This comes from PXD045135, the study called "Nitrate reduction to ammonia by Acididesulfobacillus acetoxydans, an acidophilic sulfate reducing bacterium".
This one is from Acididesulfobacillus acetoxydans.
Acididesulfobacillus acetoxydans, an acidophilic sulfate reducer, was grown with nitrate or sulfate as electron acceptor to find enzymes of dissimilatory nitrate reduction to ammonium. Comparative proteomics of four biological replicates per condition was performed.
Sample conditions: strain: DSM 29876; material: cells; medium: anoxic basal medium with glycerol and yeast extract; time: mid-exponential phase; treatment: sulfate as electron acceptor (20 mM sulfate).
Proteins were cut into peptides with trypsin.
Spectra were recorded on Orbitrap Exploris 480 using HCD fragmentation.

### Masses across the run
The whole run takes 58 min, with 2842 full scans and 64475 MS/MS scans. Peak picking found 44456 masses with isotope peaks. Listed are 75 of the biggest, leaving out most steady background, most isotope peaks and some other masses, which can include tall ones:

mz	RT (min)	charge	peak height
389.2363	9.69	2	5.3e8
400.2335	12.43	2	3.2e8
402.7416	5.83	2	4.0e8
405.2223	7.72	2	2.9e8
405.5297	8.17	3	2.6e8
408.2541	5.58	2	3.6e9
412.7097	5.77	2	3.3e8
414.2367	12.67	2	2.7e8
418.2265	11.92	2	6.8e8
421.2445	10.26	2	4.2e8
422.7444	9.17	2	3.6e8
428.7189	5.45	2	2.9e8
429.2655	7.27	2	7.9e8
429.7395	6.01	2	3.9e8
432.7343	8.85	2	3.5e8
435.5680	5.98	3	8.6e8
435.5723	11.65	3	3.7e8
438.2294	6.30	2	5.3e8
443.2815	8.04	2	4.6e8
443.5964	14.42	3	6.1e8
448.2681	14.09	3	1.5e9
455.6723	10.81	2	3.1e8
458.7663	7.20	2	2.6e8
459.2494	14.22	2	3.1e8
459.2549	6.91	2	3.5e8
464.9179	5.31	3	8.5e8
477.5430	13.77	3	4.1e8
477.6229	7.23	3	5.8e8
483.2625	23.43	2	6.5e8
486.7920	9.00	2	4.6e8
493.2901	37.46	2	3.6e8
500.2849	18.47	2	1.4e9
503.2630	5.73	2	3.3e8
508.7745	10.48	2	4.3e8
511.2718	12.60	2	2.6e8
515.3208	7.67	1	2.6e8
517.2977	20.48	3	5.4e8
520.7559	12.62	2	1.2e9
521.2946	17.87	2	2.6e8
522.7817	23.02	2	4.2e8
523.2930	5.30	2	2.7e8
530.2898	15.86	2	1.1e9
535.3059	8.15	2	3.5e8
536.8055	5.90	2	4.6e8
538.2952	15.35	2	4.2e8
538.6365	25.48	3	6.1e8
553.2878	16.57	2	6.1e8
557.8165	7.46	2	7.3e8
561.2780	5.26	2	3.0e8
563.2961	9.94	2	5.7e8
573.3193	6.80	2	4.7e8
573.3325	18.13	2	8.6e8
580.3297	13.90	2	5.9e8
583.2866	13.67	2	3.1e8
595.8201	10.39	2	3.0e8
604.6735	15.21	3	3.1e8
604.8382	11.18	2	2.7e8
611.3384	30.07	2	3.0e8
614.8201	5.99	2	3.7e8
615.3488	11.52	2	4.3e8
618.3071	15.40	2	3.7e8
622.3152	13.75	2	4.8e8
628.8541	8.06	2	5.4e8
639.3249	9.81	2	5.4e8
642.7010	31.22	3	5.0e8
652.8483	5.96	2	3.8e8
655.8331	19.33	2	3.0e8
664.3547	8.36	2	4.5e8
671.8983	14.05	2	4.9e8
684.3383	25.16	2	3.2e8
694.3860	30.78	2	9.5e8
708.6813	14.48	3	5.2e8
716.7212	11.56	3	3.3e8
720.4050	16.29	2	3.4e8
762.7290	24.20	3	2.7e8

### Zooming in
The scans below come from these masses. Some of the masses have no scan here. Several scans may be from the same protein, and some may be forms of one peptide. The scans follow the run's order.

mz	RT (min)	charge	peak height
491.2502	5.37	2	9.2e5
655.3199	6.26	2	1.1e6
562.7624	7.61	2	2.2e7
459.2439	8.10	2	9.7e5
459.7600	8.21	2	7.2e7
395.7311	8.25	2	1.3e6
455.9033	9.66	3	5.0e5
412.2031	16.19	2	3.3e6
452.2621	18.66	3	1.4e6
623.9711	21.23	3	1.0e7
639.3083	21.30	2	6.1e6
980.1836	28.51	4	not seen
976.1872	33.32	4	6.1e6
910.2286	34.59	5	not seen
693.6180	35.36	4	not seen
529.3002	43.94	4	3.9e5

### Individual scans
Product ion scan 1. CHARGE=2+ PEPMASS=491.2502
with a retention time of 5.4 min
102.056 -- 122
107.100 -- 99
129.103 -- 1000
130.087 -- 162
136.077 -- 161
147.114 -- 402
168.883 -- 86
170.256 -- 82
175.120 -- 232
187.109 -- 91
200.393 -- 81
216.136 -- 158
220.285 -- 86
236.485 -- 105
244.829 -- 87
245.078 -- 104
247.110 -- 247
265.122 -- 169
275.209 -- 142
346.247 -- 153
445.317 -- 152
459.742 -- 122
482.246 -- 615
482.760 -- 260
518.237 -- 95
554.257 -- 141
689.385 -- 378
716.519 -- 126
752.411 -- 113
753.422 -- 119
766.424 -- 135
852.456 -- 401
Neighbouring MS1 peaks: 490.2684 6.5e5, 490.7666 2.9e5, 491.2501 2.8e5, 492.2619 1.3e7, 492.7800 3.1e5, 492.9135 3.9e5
Ion assignments: y1-H2O = 129.10, precursor-H2O²⁺ = 482.25, y1 = 147.11, y7 = 852.46, y6 = 689.39, a2 = 265.12, y1-NH3 = 130.09, immonium Y = 136.08, y3 = 346.25, y4 = 445.32, y2 = 275.21, a1 = 102.06, internal DE = 245.08
Best hit: EYDEVAKK [99%]
Protein: PrkA serine protein kinase C-terminal domain (DEACI_1900, A0A8S0XBH5)

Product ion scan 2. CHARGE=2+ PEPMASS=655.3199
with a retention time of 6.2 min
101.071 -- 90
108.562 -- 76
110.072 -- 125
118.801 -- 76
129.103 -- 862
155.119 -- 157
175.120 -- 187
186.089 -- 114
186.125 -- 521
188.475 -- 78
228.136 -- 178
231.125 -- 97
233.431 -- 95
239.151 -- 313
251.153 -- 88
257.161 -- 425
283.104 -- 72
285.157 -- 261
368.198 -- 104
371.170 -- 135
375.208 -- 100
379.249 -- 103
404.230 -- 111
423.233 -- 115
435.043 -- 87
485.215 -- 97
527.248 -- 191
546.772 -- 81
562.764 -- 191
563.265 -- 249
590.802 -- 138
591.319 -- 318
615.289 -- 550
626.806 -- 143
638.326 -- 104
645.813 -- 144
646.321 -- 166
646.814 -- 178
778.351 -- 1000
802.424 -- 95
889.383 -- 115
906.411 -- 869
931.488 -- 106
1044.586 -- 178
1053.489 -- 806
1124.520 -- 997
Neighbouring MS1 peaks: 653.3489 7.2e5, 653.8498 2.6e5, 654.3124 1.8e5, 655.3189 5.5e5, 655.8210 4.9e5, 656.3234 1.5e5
Ion assignments: y6 = 778.35, y9 = 1124.52, y7 = 906.41, y8 = 1053.49, y5 = 615.29, b2 = 186.13, b3 = 257.16, b3-H2O = 239.15, y9²⁺ isotope = 563.27, y9²⁺ = 562.76, y8²⁺ = 527.25, y1 = 175.12, precursor-NH3²⁺ = 646.81, precursor-H2O²⁺ = 646.32, y10²⁺ = 626.81, immonium H = 110.07, y7-NH3 = 889.38, b4 = 404.23, immonium Q = 101.07
Best hit: GKAFQYSSHER [99%]
Protein: PrkA serine protein kinase C-terminal domain (DEACI_1900, A0A8S0XBH5)

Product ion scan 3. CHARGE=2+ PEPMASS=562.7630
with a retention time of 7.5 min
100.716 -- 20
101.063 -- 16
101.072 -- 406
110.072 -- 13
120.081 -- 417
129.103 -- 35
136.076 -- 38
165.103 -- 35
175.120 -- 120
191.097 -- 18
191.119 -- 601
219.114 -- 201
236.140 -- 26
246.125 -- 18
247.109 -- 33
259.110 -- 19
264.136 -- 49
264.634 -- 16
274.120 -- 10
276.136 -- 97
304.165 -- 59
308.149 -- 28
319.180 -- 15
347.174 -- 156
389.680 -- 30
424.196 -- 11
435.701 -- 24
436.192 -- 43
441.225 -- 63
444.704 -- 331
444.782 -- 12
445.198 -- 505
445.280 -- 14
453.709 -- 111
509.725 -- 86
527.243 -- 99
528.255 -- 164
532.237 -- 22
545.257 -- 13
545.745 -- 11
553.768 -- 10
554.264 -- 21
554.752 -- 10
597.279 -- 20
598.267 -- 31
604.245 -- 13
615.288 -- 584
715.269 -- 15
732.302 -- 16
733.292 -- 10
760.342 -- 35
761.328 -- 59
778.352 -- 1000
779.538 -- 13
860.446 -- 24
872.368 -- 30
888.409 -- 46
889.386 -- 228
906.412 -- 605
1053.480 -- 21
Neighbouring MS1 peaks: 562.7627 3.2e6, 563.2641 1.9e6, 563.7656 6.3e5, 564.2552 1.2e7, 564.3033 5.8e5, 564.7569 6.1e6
Relative to scan 2, this peptide measures about 185.11 Da lighter. Shared peaks include scan 2's y1, y5, y6, y7, y8 and y8²⁺. Shifted by that mass: that scan's b4 to 219.11 (b2 here).
Ion assignments: y6 = 778.35, y7 = 906.41, a2 = 191.12, y5 = 615.29, y7-NH3²⁺ = 445.20, immonium F = 120.08, immonium Q = 101.07, y7-H2O²⁺ = 444.70, y7-NH3 = 889.39, b2 = 219.11, y4 = 528.26, b3 = 347.17, y1 = 175.12, y7²⁺ = 453.71, y8²⁺ = 527.24, internal FQ = 276.14, y3 = 441.23, y2 = 304.17, y6-NH3 = 761.33, y7-H2O = 888.41, immonium Y = 136.08, y6-H2O = 760.34, y5-NH3 = 598.27, y6²⁺ = 389.68, y5²⁺ = 308.15, y8 = 1053.48, y5-H2O = 597.28, y4²⁺ = 264.63, a3 = 319.18, immonium H = 110.07, y3-NH3 = 424.20
Best hit: AFQYSSHER [99%]
Protein: PrkA serine protein kinase C-terminal domain (DEACI_1900, A0A8S0XBH5)

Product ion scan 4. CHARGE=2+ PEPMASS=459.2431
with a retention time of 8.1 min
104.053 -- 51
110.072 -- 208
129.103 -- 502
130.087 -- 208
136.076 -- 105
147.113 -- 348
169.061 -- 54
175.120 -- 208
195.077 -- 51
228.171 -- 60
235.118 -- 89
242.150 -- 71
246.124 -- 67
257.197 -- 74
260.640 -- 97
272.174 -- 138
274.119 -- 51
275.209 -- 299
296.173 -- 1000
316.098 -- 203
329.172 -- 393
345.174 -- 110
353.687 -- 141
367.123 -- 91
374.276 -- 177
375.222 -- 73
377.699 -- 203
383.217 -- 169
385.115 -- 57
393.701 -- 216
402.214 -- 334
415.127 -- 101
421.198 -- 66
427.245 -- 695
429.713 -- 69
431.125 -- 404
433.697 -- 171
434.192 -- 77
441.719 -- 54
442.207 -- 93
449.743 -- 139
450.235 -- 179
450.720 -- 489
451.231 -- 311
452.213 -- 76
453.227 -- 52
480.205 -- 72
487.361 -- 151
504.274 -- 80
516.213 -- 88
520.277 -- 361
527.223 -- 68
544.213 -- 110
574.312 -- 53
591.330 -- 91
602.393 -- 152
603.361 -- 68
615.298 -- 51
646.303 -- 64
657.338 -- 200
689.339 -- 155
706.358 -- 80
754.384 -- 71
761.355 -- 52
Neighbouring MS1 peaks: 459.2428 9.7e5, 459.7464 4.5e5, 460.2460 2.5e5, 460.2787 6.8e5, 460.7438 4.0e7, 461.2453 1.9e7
Ion assignments: precursor-CH4SO²⁺ = 427.25, y1-H2O = 129.10, precursor-NH3²⁺ = 450.72, b4 = 431.13, y1 = 147.11, y2 = 275.21, y1-NH3 = 130.09, b3 = 316.10, precursor-H2O²⁺ = 450.24, y3 = 374.28, y5 = 602.39, y4 = 487.36, b5 = 544.21, a5 = 516.21, y2-H2O = 257.20, y6²⁺ = 375.22, b2 = 169.06, immonium M = 104.05
Best hit: [Gln->pyro-Glu]-QGM[Oxidation]DLVKK [99%]
Protein: PrkA serine protein kinase C-terminal domain (DEACI_1900, A0A8S0XBH5)

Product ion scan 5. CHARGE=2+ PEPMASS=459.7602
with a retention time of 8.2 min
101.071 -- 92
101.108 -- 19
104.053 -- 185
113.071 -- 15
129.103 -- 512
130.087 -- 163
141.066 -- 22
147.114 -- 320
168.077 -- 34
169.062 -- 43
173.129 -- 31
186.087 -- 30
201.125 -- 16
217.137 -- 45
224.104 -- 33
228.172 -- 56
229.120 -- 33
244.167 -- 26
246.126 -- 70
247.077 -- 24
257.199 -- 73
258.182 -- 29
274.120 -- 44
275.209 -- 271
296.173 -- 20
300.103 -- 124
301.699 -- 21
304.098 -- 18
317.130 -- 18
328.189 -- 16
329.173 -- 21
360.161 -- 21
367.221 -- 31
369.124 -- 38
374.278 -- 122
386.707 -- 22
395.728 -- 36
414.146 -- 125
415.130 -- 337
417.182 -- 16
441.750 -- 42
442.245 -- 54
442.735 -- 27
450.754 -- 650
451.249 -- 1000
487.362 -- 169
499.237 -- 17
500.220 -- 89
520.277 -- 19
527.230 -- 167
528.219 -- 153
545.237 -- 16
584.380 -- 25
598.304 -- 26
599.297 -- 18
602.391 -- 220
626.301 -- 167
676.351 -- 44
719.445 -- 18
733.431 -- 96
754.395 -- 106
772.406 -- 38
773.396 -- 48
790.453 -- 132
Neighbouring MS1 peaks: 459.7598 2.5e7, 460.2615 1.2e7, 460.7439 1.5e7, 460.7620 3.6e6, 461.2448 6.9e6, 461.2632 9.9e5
Compared with scan 4, this peptide measures about 1.03 Da heavier. Recurring here: scan 4's y1, y2, y3, y4 and y5. Shifted by that mass: that scan's b3 to 317.13, b5 to 545.24.
Ion assignments: precursor-NH3²⁺ = 451.25, precursor-H2O²⁺ = 450.75, y1-H2O = 129.10, b4-NH3 = 415.13, y1 = 147.11, y2 = 275.21, y5 = 602.39, immonium M = 104.05, y4 = 487.36, b5-H2O = 527.23, b6-H2O = 626.30, y1-NH3 = 130.09, b5-NH3 = 528.22, y7 = 790.45, b4-H2O = 414.15, b3-NH3 = 300.10, y3 = 374.28, b7-H2O = 754.40, y6 = 733.43, a1 = 101.07, y2-H2O = 257.20, internal VK = 228.17, b2-NH3 = 169.06, b7 = 772.41, y7²⁺ = 395.73, b2-H2O = 168.08, internal DL = 229.12, y6²⁺ = 367.22, b2 = 186.09, y2-NH3 = 258.18, y5-H2O = 584.38, internal MD = 247.08, b7²⁺ = 386.71, internal MDL = 360.16, y5²⁺ = 301.70, immonium K = 101.11, b3 = 317.13, internal GMD = 304.10, internal GMDL = 417.18, b5 = 545.24, internal DLV = 328.19, internal DL-CO = 201.13
Best hit: QGMDLVKK [99%]
Protein: PrkA serine protein kinase C-terminal domain (DEACI_1900, A0A8S0XBH5)

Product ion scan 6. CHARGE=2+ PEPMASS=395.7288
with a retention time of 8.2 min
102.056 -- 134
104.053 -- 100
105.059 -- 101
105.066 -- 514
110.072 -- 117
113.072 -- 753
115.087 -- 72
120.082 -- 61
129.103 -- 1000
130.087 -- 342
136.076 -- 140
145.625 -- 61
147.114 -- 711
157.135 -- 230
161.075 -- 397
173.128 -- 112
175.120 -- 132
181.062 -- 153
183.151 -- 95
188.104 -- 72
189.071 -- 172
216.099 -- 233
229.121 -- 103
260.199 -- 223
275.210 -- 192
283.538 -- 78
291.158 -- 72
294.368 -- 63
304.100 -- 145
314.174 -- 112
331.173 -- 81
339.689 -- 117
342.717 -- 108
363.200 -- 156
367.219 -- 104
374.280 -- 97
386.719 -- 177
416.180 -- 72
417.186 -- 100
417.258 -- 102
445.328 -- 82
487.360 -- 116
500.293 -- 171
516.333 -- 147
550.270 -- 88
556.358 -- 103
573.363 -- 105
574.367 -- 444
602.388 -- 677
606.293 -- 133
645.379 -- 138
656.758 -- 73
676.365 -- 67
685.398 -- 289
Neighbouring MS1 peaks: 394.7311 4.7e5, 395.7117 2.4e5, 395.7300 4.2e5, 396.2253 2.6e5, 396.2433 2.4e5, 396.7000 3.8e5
Compared with scan 5, this peptide measures about 128.06 Da lighter. Shared peaks include that scan's y1, y2, y3, y4, y5 and y6²⁺. Shifted by that mass: that scan's b3 to 189.07 (b2 here).
Ion assignments: y1-H2O = 129.10, y1 = 147.11, y5 = 602.39, a2 = 161.08, y1-NH3 = 130.09, y2 = 275.21, precursor-H2O²⁺ = 386.72, b2 = 189.07, b3 = 304.10, y4 = 487.36, y6²⁺ = 367.22, immonium M = 104.05, b4 = 417.19, y3 = 374.28
Best hit: GMDLVKK [99%]
Protein: PrkA serine protein kinase C-terminal domain (DEACI_1900, A0A8S0XBH5)

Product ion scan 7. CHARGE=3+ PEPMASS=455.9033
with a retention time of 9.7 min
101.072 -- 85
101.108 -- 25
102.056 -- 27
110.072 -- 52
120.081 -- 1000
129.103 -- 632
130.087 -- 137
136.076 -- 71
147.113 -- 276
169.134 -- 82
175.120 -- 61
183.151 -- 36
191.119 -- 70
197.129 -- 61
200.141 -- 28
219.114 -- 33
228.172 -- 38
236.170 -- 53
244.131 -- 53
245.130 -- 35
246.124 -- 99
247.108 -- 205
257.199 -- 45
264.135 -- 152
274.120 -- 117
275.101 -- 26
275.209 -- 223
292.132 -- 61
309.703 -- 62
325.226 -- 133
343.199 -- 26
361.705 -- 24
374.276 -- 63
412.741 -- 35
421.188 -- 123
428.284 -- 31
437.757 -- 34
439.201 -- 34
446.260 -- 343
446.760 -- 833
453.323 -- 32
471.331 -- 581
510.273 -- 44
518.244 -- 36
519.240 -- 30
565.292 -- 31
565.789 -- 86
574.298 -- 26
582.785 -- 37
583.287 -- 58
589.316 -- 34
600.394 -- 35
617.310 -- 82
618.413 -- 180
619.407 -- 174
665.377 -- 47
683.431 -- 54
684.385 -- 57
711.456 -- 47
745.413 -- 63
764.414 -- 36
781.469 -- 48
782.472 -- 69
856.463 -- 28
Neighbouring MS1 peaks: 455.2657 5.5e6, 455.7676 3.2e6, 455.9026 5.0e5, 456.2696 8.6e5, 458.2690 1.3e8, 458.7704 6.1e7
Against scan 3, the neutral mass is about 241.18 Da heavier. Recurring here: scan 3's b2. Moved by the same mass, divided by the ion's charge: scan 3's y5 to 856.46 (y7 here), y6²⁺ to 510.27 (y8²⁺ here), y7²⁺ to 574.30 (y9²⁺ here).
Ion assignments: immonium F = 120.08, y1-H2O = 129.10, y1 = 147.11, y1-NH3 = 130.09, y9-NH3²⁺ = 565.79, immonium Q = 101.07, immonium Y = 136.08, a2 = 191.12, immonium H = 110.07, y5-NH3 = 665.38, y8²⁺ = 510.27, b2 = 219.11, y9-H2O²⁺ = 565.29, y3-NH3²⁺ = 200.14, y7 = 856.46, immonium E = 102.06, y9²⁺ = 574.30, immonium K = 101.11
Best hit: AFQYSSHERLK [90%]
Protein: PrkA serine protein kinase C-terminal domain (DEACI_1900, A0A8S0XBH5)
Likely also present: QYFPVKK [z=2] - y2 = 275.21, b2 = 292.13, y3 = 374.28, b3 = 439.20, y4 = 471.33, y6 = 781.47

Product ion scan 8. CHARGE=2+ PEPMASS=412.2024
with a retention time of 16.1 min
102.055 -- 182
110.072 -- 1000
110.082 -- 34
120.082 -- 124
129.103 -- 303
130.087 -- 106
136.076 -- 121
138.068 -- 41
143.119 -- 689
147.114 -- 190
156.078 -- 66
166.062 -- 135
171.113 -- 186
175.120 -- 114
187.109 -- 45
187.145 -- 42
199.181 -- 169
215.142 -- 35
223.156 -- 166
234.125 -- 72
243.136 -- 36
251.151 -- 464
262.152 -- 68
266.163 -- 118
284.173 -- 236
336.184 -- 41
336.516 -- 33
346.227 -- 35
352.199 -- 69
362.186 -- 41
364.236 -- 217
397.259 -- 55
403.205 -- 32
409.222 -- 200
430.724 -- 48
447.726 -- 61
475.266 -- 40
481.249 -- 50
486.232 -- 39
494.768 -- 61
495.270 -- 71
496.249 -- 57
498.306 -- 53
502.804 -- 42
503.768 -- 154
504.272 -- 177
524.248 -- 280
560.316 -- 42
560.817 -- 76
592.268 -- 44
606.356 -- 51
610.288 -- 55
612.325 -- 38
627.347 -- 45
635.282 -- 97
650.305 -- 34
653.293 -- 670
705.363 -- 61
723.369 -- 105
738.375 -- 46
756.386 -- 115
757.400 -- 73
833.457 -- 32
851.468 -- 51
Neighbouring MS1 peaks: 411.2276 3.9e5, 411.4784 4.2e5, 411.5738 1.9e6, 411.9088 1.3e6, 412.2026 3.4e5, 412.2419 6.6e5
Ion assignments: a2 = 143.12, y5 = 653.29, y4 = 524.25, y3 = 409.22, b2 = 171.11, immonium E = 102.06, immonium F = 120.08, y1 = 175.12, y5-H2O = 635.28, y2 = 262.15
Best hit: GLEDFSR [99%]
Protein: PrkA serine protein kinase C-terminal domain (DEACI_1900, A0A8S0XBH5)
Likely also present: LLHLEETLHK [z=3] - y1 = 147.11, y2 = 284.17, b3 = 364.24, y3 = 397.26, y4 = 498.31, y5 = 627.35

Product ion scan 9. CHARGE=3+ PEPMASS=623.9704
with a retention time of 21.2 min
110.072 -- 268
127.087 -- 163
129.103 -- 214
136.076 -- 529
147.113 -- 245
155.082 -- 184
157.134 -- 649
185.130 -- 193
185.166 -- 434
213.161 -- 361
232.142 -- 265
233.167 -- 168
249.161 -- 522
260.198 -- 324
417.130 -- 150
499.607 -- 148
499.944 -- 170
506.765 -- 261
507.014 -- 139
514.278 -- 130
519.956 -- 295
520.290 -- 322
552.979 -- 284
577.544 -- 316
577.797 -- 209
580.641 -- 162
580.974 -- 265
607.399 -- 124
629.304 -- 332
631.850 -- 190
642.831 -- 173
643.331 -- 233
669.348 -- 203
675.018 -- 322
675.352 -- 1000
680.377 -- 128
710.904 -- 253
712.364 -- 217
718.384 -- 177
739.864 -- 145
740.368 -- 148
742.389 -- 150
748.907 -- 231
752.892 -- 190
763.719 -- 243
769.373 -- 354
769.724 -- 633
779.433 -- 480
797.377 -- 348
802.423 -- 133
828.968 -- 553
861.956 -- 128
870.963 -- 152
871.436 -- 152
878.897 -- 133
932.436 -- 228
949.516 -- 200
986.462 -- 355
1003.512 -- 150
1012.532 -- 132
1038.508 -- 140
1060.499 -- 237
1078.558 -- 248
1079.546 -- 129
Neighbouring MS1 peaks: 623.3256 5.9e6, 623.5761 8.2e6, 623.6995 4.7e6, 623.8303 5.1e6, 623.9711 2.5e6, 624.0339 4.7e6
Ion assignments: immonium Y = 136.08, a2 = 249.16, y14²⁺ = 797.38, y2 = 260.20, y9 = 1078.56, y1 = 147.11, y1-H2O = 129.10, y8 = 949.52, y13²⁺ isotope = 740.37, y13²⁺ = 739.86
Best hit: LYDGEDVEGFNQKDLK [90%]
Protein: PrkA serine protein kinase C-terminal domain (DEACI_1900, A0A8S0XBH5)

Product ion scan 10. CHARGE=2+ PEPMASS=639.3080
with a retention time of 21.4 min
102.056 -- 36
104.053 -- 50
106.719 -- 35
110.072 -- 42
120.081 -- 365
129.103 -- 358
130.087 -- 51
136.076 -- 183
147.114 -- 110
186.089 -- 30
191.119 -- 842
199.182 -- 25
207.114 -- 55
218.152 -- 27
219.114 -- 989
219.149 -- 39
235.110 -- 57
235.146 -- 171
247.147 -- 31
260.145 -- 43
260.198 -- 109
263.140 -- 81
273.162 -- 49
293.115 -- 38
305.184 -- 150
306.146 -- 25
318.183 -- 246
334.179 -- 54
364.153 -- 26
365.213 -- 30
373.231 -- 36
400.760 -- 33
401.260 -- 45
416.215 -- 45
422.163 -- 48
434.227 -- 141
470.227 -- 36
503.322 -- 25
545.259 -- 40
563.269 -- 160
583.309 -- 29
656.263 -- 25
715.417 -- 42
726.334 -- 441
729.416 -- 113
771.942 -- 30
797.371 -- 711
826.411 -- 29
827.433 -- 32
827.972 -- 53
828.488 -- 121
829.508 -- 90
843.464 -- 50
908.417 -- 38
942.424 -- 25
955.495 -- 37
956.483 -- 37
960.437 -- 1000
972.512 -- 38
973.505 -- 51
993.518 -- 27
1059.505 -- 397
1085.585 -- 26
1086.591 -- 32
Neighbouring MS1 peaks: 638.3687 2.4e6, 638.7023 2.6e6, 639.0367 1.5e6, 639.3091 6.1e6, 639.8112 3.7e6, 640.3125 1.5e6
Ion assignments: y8 = 960.44, b2 = 219.11, a2 = 191.12, y7 = 797.37, y6 = 726.33, y9 = 1059.51, immonium F = 120.08, y1-H2O = 129.10, b3 = 318.18, immonium Y = 136.08, internal VY-CO = 235.15, y5 = 563.27, y3 = 305.18, y4 = 434.23, y1 = 147.11, internal VY = 263.14, internal YA = 235.11, internal YA-CO = 207.11, internal VYA = 334.18, y1-NH3 = 130.09, y4-H2O = 416.22, y5-H2O = 545.26, internal FV-CO = 219.15, internal YE = 293.12, immonium E = 102.06, internal FV = 247.15, y2 = 218.15, internal AYE = 364.15, y8-H2O = 942.42
Best hit: AFVYAYEESAK [99%]
Protein: PrkA serine protein kinase C-terminal domain (DEACI_1900, A0A8S0XBH5)
Likely also present: MKIKDVIIENPEKDLK [z=3] - b2 = 260.15, y2 = 260.20, b3 = 373.23, y4 = 503.32, b6 = 715.42, y6 = 729.42, y7 = 843.46, y9 = 1085.59

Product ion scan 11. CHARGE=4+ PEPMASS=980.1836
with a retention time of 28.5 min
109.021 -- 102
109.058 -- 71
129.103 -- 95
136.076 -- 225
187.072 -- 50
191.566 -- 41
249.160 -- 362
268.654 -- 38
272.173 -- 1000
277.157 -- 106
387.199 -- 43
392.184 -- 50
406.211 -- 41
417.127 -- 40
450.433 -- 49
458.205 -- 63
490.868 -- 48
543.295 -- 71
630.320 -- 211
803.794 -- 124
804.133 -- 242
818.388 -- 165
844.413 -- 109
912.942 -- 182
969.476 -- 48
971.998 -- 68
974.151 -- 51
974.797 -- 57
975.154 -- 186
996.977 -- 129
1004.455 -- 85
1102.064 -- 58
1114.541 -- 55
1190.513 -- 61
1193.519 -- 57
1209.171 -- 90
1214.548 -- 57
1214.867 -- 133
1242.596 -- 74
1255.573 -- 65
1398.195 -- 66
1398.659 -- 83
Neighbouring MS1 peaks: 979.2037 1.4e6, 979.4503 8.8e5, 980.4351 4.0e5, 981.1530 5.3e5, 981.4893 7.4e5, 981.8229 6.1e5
Ion assignments: y2 = 272.17, a2 = 249.16, immonium Y = 136.08, y6 = 630.32, y8 = 818.39, b2 = 277.16, y10 = 1004.46, y5 = 543.30, internal GE = 187.07, b3 = 392.18, y3 = 387.20, internal DGED = 417.13
Best hit: LYDGEDVEGFNQKDLKDLM[Oxidation]QEGDEEGEGMSGVDPR [60%]; anything else [40%]
Protein: PrkA serine protein kinase C-terminal domain (DEACI_1900, A0A8S0XBH5), if the peptide is right

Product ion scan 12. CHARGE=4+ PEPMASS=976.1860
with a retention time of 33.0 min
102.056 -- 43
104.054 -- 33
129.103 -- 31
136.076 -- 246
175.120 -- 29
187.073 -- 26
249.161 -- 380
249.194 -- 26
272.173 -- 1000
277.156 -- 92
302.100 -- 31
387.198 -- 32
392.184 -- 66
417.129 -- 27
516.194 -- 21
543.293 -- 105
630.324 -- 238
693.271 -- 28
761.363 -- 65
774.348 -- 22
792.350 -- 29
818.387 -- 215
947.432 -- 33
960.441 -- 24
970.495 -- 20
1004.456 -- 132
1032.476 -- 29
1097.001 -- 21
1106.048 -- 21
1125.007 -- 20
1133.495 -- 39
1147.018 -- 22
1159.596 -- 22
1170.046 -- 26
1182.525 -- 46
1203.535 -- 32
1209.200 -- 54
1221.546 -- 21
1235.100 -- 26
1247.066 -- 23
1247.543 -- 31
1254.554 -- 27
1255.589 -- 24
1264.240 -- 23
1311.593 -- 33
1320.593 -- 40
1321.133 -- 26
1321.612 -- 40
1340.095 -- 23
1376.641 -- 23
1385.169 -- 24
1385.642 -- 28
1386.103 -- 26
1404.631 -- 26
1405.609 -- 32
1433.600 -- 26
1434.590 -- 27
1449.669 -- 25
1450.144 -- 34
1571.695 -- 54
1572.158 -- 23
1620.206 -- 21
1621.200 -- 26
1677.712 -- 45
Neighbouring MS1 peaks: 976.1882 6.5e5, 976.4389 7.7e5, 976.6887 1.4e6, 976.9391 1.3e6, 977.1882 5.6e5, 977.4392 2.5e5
Ion assignments: y2 = 272.17, a2 = 249.16, immonium Y = 136.08, y6 = 630.32, y8 = 818.39, y10 = 1004.46, y5 = 543.29, b2 = 277.16, b3 = 392.18, y7 = 761.36, y33³⁺ = 1209.20, immonium E = 102.06, b23²⁺ = 1320.59, y11 = 1133.50, y9 = 947.43, immonium M = 104.05, b23-H2O²⁺ = 1311.59, y3 = 387.20, internal DGE = 302.10, b7 = 792.35, y1 = 175.12, b6 = 693.27, internal DGED = 417.13, y14 = 1434.59, b20²⁺ = 1170.05, internal GE = 187.07
Best hit: LYDGEDVEGFNQKDLKDLMQEGDEEGEGMSGVDPR [99%]
Protein: PrkA serine protein kinase C-terminal domain (DEACI_1900, A0A8S0XBH5)

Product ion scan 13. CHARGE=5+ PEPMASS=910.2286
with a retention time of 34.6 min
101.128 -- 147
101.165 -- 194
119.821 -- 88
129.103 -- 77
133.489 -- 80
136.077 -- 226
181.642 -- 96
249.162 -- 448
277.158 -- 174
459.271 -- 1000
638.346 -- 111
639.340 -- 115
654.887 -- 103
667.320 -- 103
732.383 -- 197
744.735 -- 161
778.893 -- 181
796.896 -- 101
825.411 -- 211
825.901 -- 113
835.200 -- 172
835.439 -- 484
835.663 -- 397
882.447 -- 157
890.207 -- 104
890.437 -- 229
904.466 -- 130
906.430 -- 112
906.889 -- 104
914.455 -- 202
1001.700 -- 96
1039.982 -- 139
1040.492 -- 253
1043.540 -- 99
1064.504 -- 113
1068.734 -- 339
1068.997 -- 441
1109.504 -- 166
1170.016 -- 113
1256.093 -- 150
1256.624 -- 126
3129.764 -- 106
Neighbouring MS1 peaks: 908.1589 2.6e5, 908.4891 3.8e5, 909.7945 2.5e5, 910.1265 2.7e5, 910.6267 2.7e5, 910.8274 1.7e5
Ion assignments: y7²⁺ = 459.27, a2 = 249.16, b18²⁺ = 1040.49, immonium Y = 136.08, y15²⁺ = 825.41, y13²⁺ = 732.38, b2 = 277.16, y11²⁺ = 638.35, y14²⁺ = 796.90
Best hit: LYDGEDVEGFNQKDLKDLMQEGDEEGEGMSGVDPRYVINR [60%]; anything else [40%]
Protein: PrkA serine protein kinase C-terminal domain (DEACI_1900, A0A8S0XBH5), if the peptide is right

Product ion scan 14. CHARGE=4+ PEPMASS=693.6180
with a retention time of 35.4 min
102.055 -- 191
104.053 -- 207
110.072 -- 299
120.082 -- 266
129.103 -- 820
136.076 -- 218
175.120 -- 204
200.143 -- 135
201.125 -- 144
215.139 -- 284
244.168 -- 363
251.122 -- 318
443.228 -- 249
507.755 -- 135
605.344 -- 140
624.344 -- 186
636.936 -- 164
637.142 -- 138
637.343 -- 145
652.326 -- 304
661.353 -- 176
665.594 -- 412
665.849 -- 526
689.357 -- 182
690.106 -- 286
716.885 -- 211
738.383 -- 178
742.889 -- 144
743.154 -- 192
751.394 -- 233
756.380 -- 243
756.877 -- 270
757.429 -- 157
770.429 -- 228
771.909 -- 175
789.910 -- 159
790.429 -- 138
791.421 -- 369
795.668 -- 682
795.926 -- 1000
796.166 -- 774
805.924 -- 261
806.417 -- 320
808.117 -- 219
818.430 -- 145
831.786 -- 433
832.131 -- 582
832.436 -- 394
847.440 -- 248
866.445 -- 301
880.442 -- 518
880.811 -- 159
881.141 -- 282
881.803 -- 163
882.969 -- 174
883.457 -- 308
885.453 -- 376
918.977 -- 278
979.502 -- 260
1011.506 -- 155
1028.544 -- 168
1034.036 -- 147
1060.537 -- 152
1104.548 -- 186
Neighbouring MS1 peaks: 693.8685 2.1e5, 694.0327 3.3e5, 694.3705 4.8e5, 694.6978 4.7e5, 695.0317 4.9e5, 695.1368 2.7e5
Ion assignments: y22³⁺ = 831.79, y7 = 885.45, a2 = 251.12, b23³⁺ = 866.45, immonium H = 110.07, y23³⁺ isotope = 881.14, y13²⁺ isotope = 756.88, immonium F = 120.08, y14²⁺ = 805.92, y7²⁺ = 443.23, y13²⁺ = 756.38, y21³⁺ = 808.12, immonium M = 104.05, y1 = 175.12, immonium E = 102.06, y18³⁺ = 689.36, y23³⁺ = 880.81
Best hit: MFADLKDIVKVTTSVTHPDQEQLR [90%]
Protein: PrkA serine protein kinase C-terminal domain (DEACI_1900, A0A8S0XBH5)

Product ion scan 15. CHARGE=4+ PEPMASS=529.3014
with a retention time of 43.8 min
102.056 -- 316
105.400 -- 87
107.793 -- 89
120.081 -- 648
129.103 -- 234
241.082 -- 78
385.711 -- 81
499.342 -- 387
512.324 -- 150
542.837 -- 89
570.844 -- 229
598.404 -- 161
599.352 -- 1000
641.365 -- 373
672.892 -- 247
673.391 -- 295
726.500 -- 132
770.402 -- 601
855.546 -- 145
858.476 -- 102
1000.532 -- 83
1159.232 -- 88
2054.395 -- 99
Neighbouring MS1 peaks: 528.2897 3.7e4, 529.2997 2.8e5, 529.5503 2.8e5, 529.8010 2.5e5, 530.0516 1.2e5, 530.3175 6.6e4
Ion assignments: y11²⁺ = 599.35, immonium F = 120.08, b6 = 770.40, y4 = 499.34, b5 = 641.37, immonium E = 102.06, y12²⁺ isotope = 673.39, y12²⁺ = 672.89, y10²⁺ = 570.84, y5 = 598.40, b4 = 512.32, y7 = 855.55, y6 = 726.50, b6²⁺ = 385.71
Best hit: LRLEEEFGGEVEKVPVKR [99%]
Protein: PrkA serine protein kinase C-terminal domain (DEACI_1900, A0A8S0XBH5)

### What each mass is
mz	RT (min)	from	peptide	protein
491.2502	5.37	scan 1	EYDEVAKK	PrkA serine protein kinase C-terminal domain (A0A8S0XBH5)
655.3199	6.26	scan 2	GKAFQYSSHER	PrkA serine protein kinase C-terminal domain (A0A8S0XBH5)
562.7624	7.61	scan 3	AFQYSSHER	PrkA serine protein kinase C-terminal domain (A0A8S0XBH5)
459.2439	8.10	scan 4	[Gln->pyro-Glu]-QGM[Oxidation]DLVKK	PrkA serine protein kinase C-terminal domain (A0A8S0XBH5)
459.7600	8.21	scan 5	QGMDLVKK	PrkA serine protein kinase C-terminal domain (A0A8S0XBH5)
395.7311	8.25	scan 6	GMDLVKK	PrkA serine protein kinase C-terminal domain (A0A8S0XBH5)
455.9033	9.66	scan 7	AFQYSSHERLK	PrkA serine protein kinase C-terminal domain (A0A8S0XBH5)
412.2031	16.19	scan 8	GLEDFSR	PrkA serine protein kinase C-terminal domain (A0A8S0XBH5)
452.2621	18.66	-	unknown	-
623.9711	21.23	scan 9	LYDGEDVEGFNQKDLK	PrkA serine protein kinase C-terminal domain (A0A8S0XBH5)
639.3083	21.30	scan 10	AFVYAYEESAK	PrkA serine protein kinase C-terminal domain (A0A8S0XBH5)
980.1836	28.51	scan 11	LYDGEDVEGFNQKDLKDLM[Oxidation]QEGDEEGEGMSGVDPR (uncertain)	PrkA serine protein kinase C-terminal domain (A0A8S0XBH5), if the peptide is right
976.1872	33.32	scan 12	LYDGEDVEGFNQKDLKDLMQEGDEEGEGMSGVDPR	PrkA serine protein kinase C-terminal domain (A0A8S0XBH5)
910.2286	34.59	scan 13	LYDGEDVEGFNQKDLKDLMQEGDEEGEGMSGVDPRYVINR (uncertain)	PrkA serine protein kinase C-terminal domain (A0A8S0XBH5), if the peptide is right
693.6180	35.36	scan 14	MFADLKDIVKVTTSVTHPDQEQLR	PrkA serine protein kinase C-terminal domain (A0A8S0XBH5)
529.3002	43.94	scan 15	LRLEEEFGGEVEKVPVKR	PrkA serine protein kinase C-terminal domain (A0A8S0XBH5)

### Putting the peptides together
- Scans 1, 2, 3, 4, 5, 6, 7, 8, 9, 10, 12, 14 and 15: 12 peptides of PrkA serine protein kinase C-terminal domain (DEACI_1900, A0A8S0XBH5). These scans cover residues 118-124, 172-189, 370-377, 380-414, 469-476, 481-491, 558-570 and 577-600 of its 633 residues. Scans 11 and 13 may belong here too.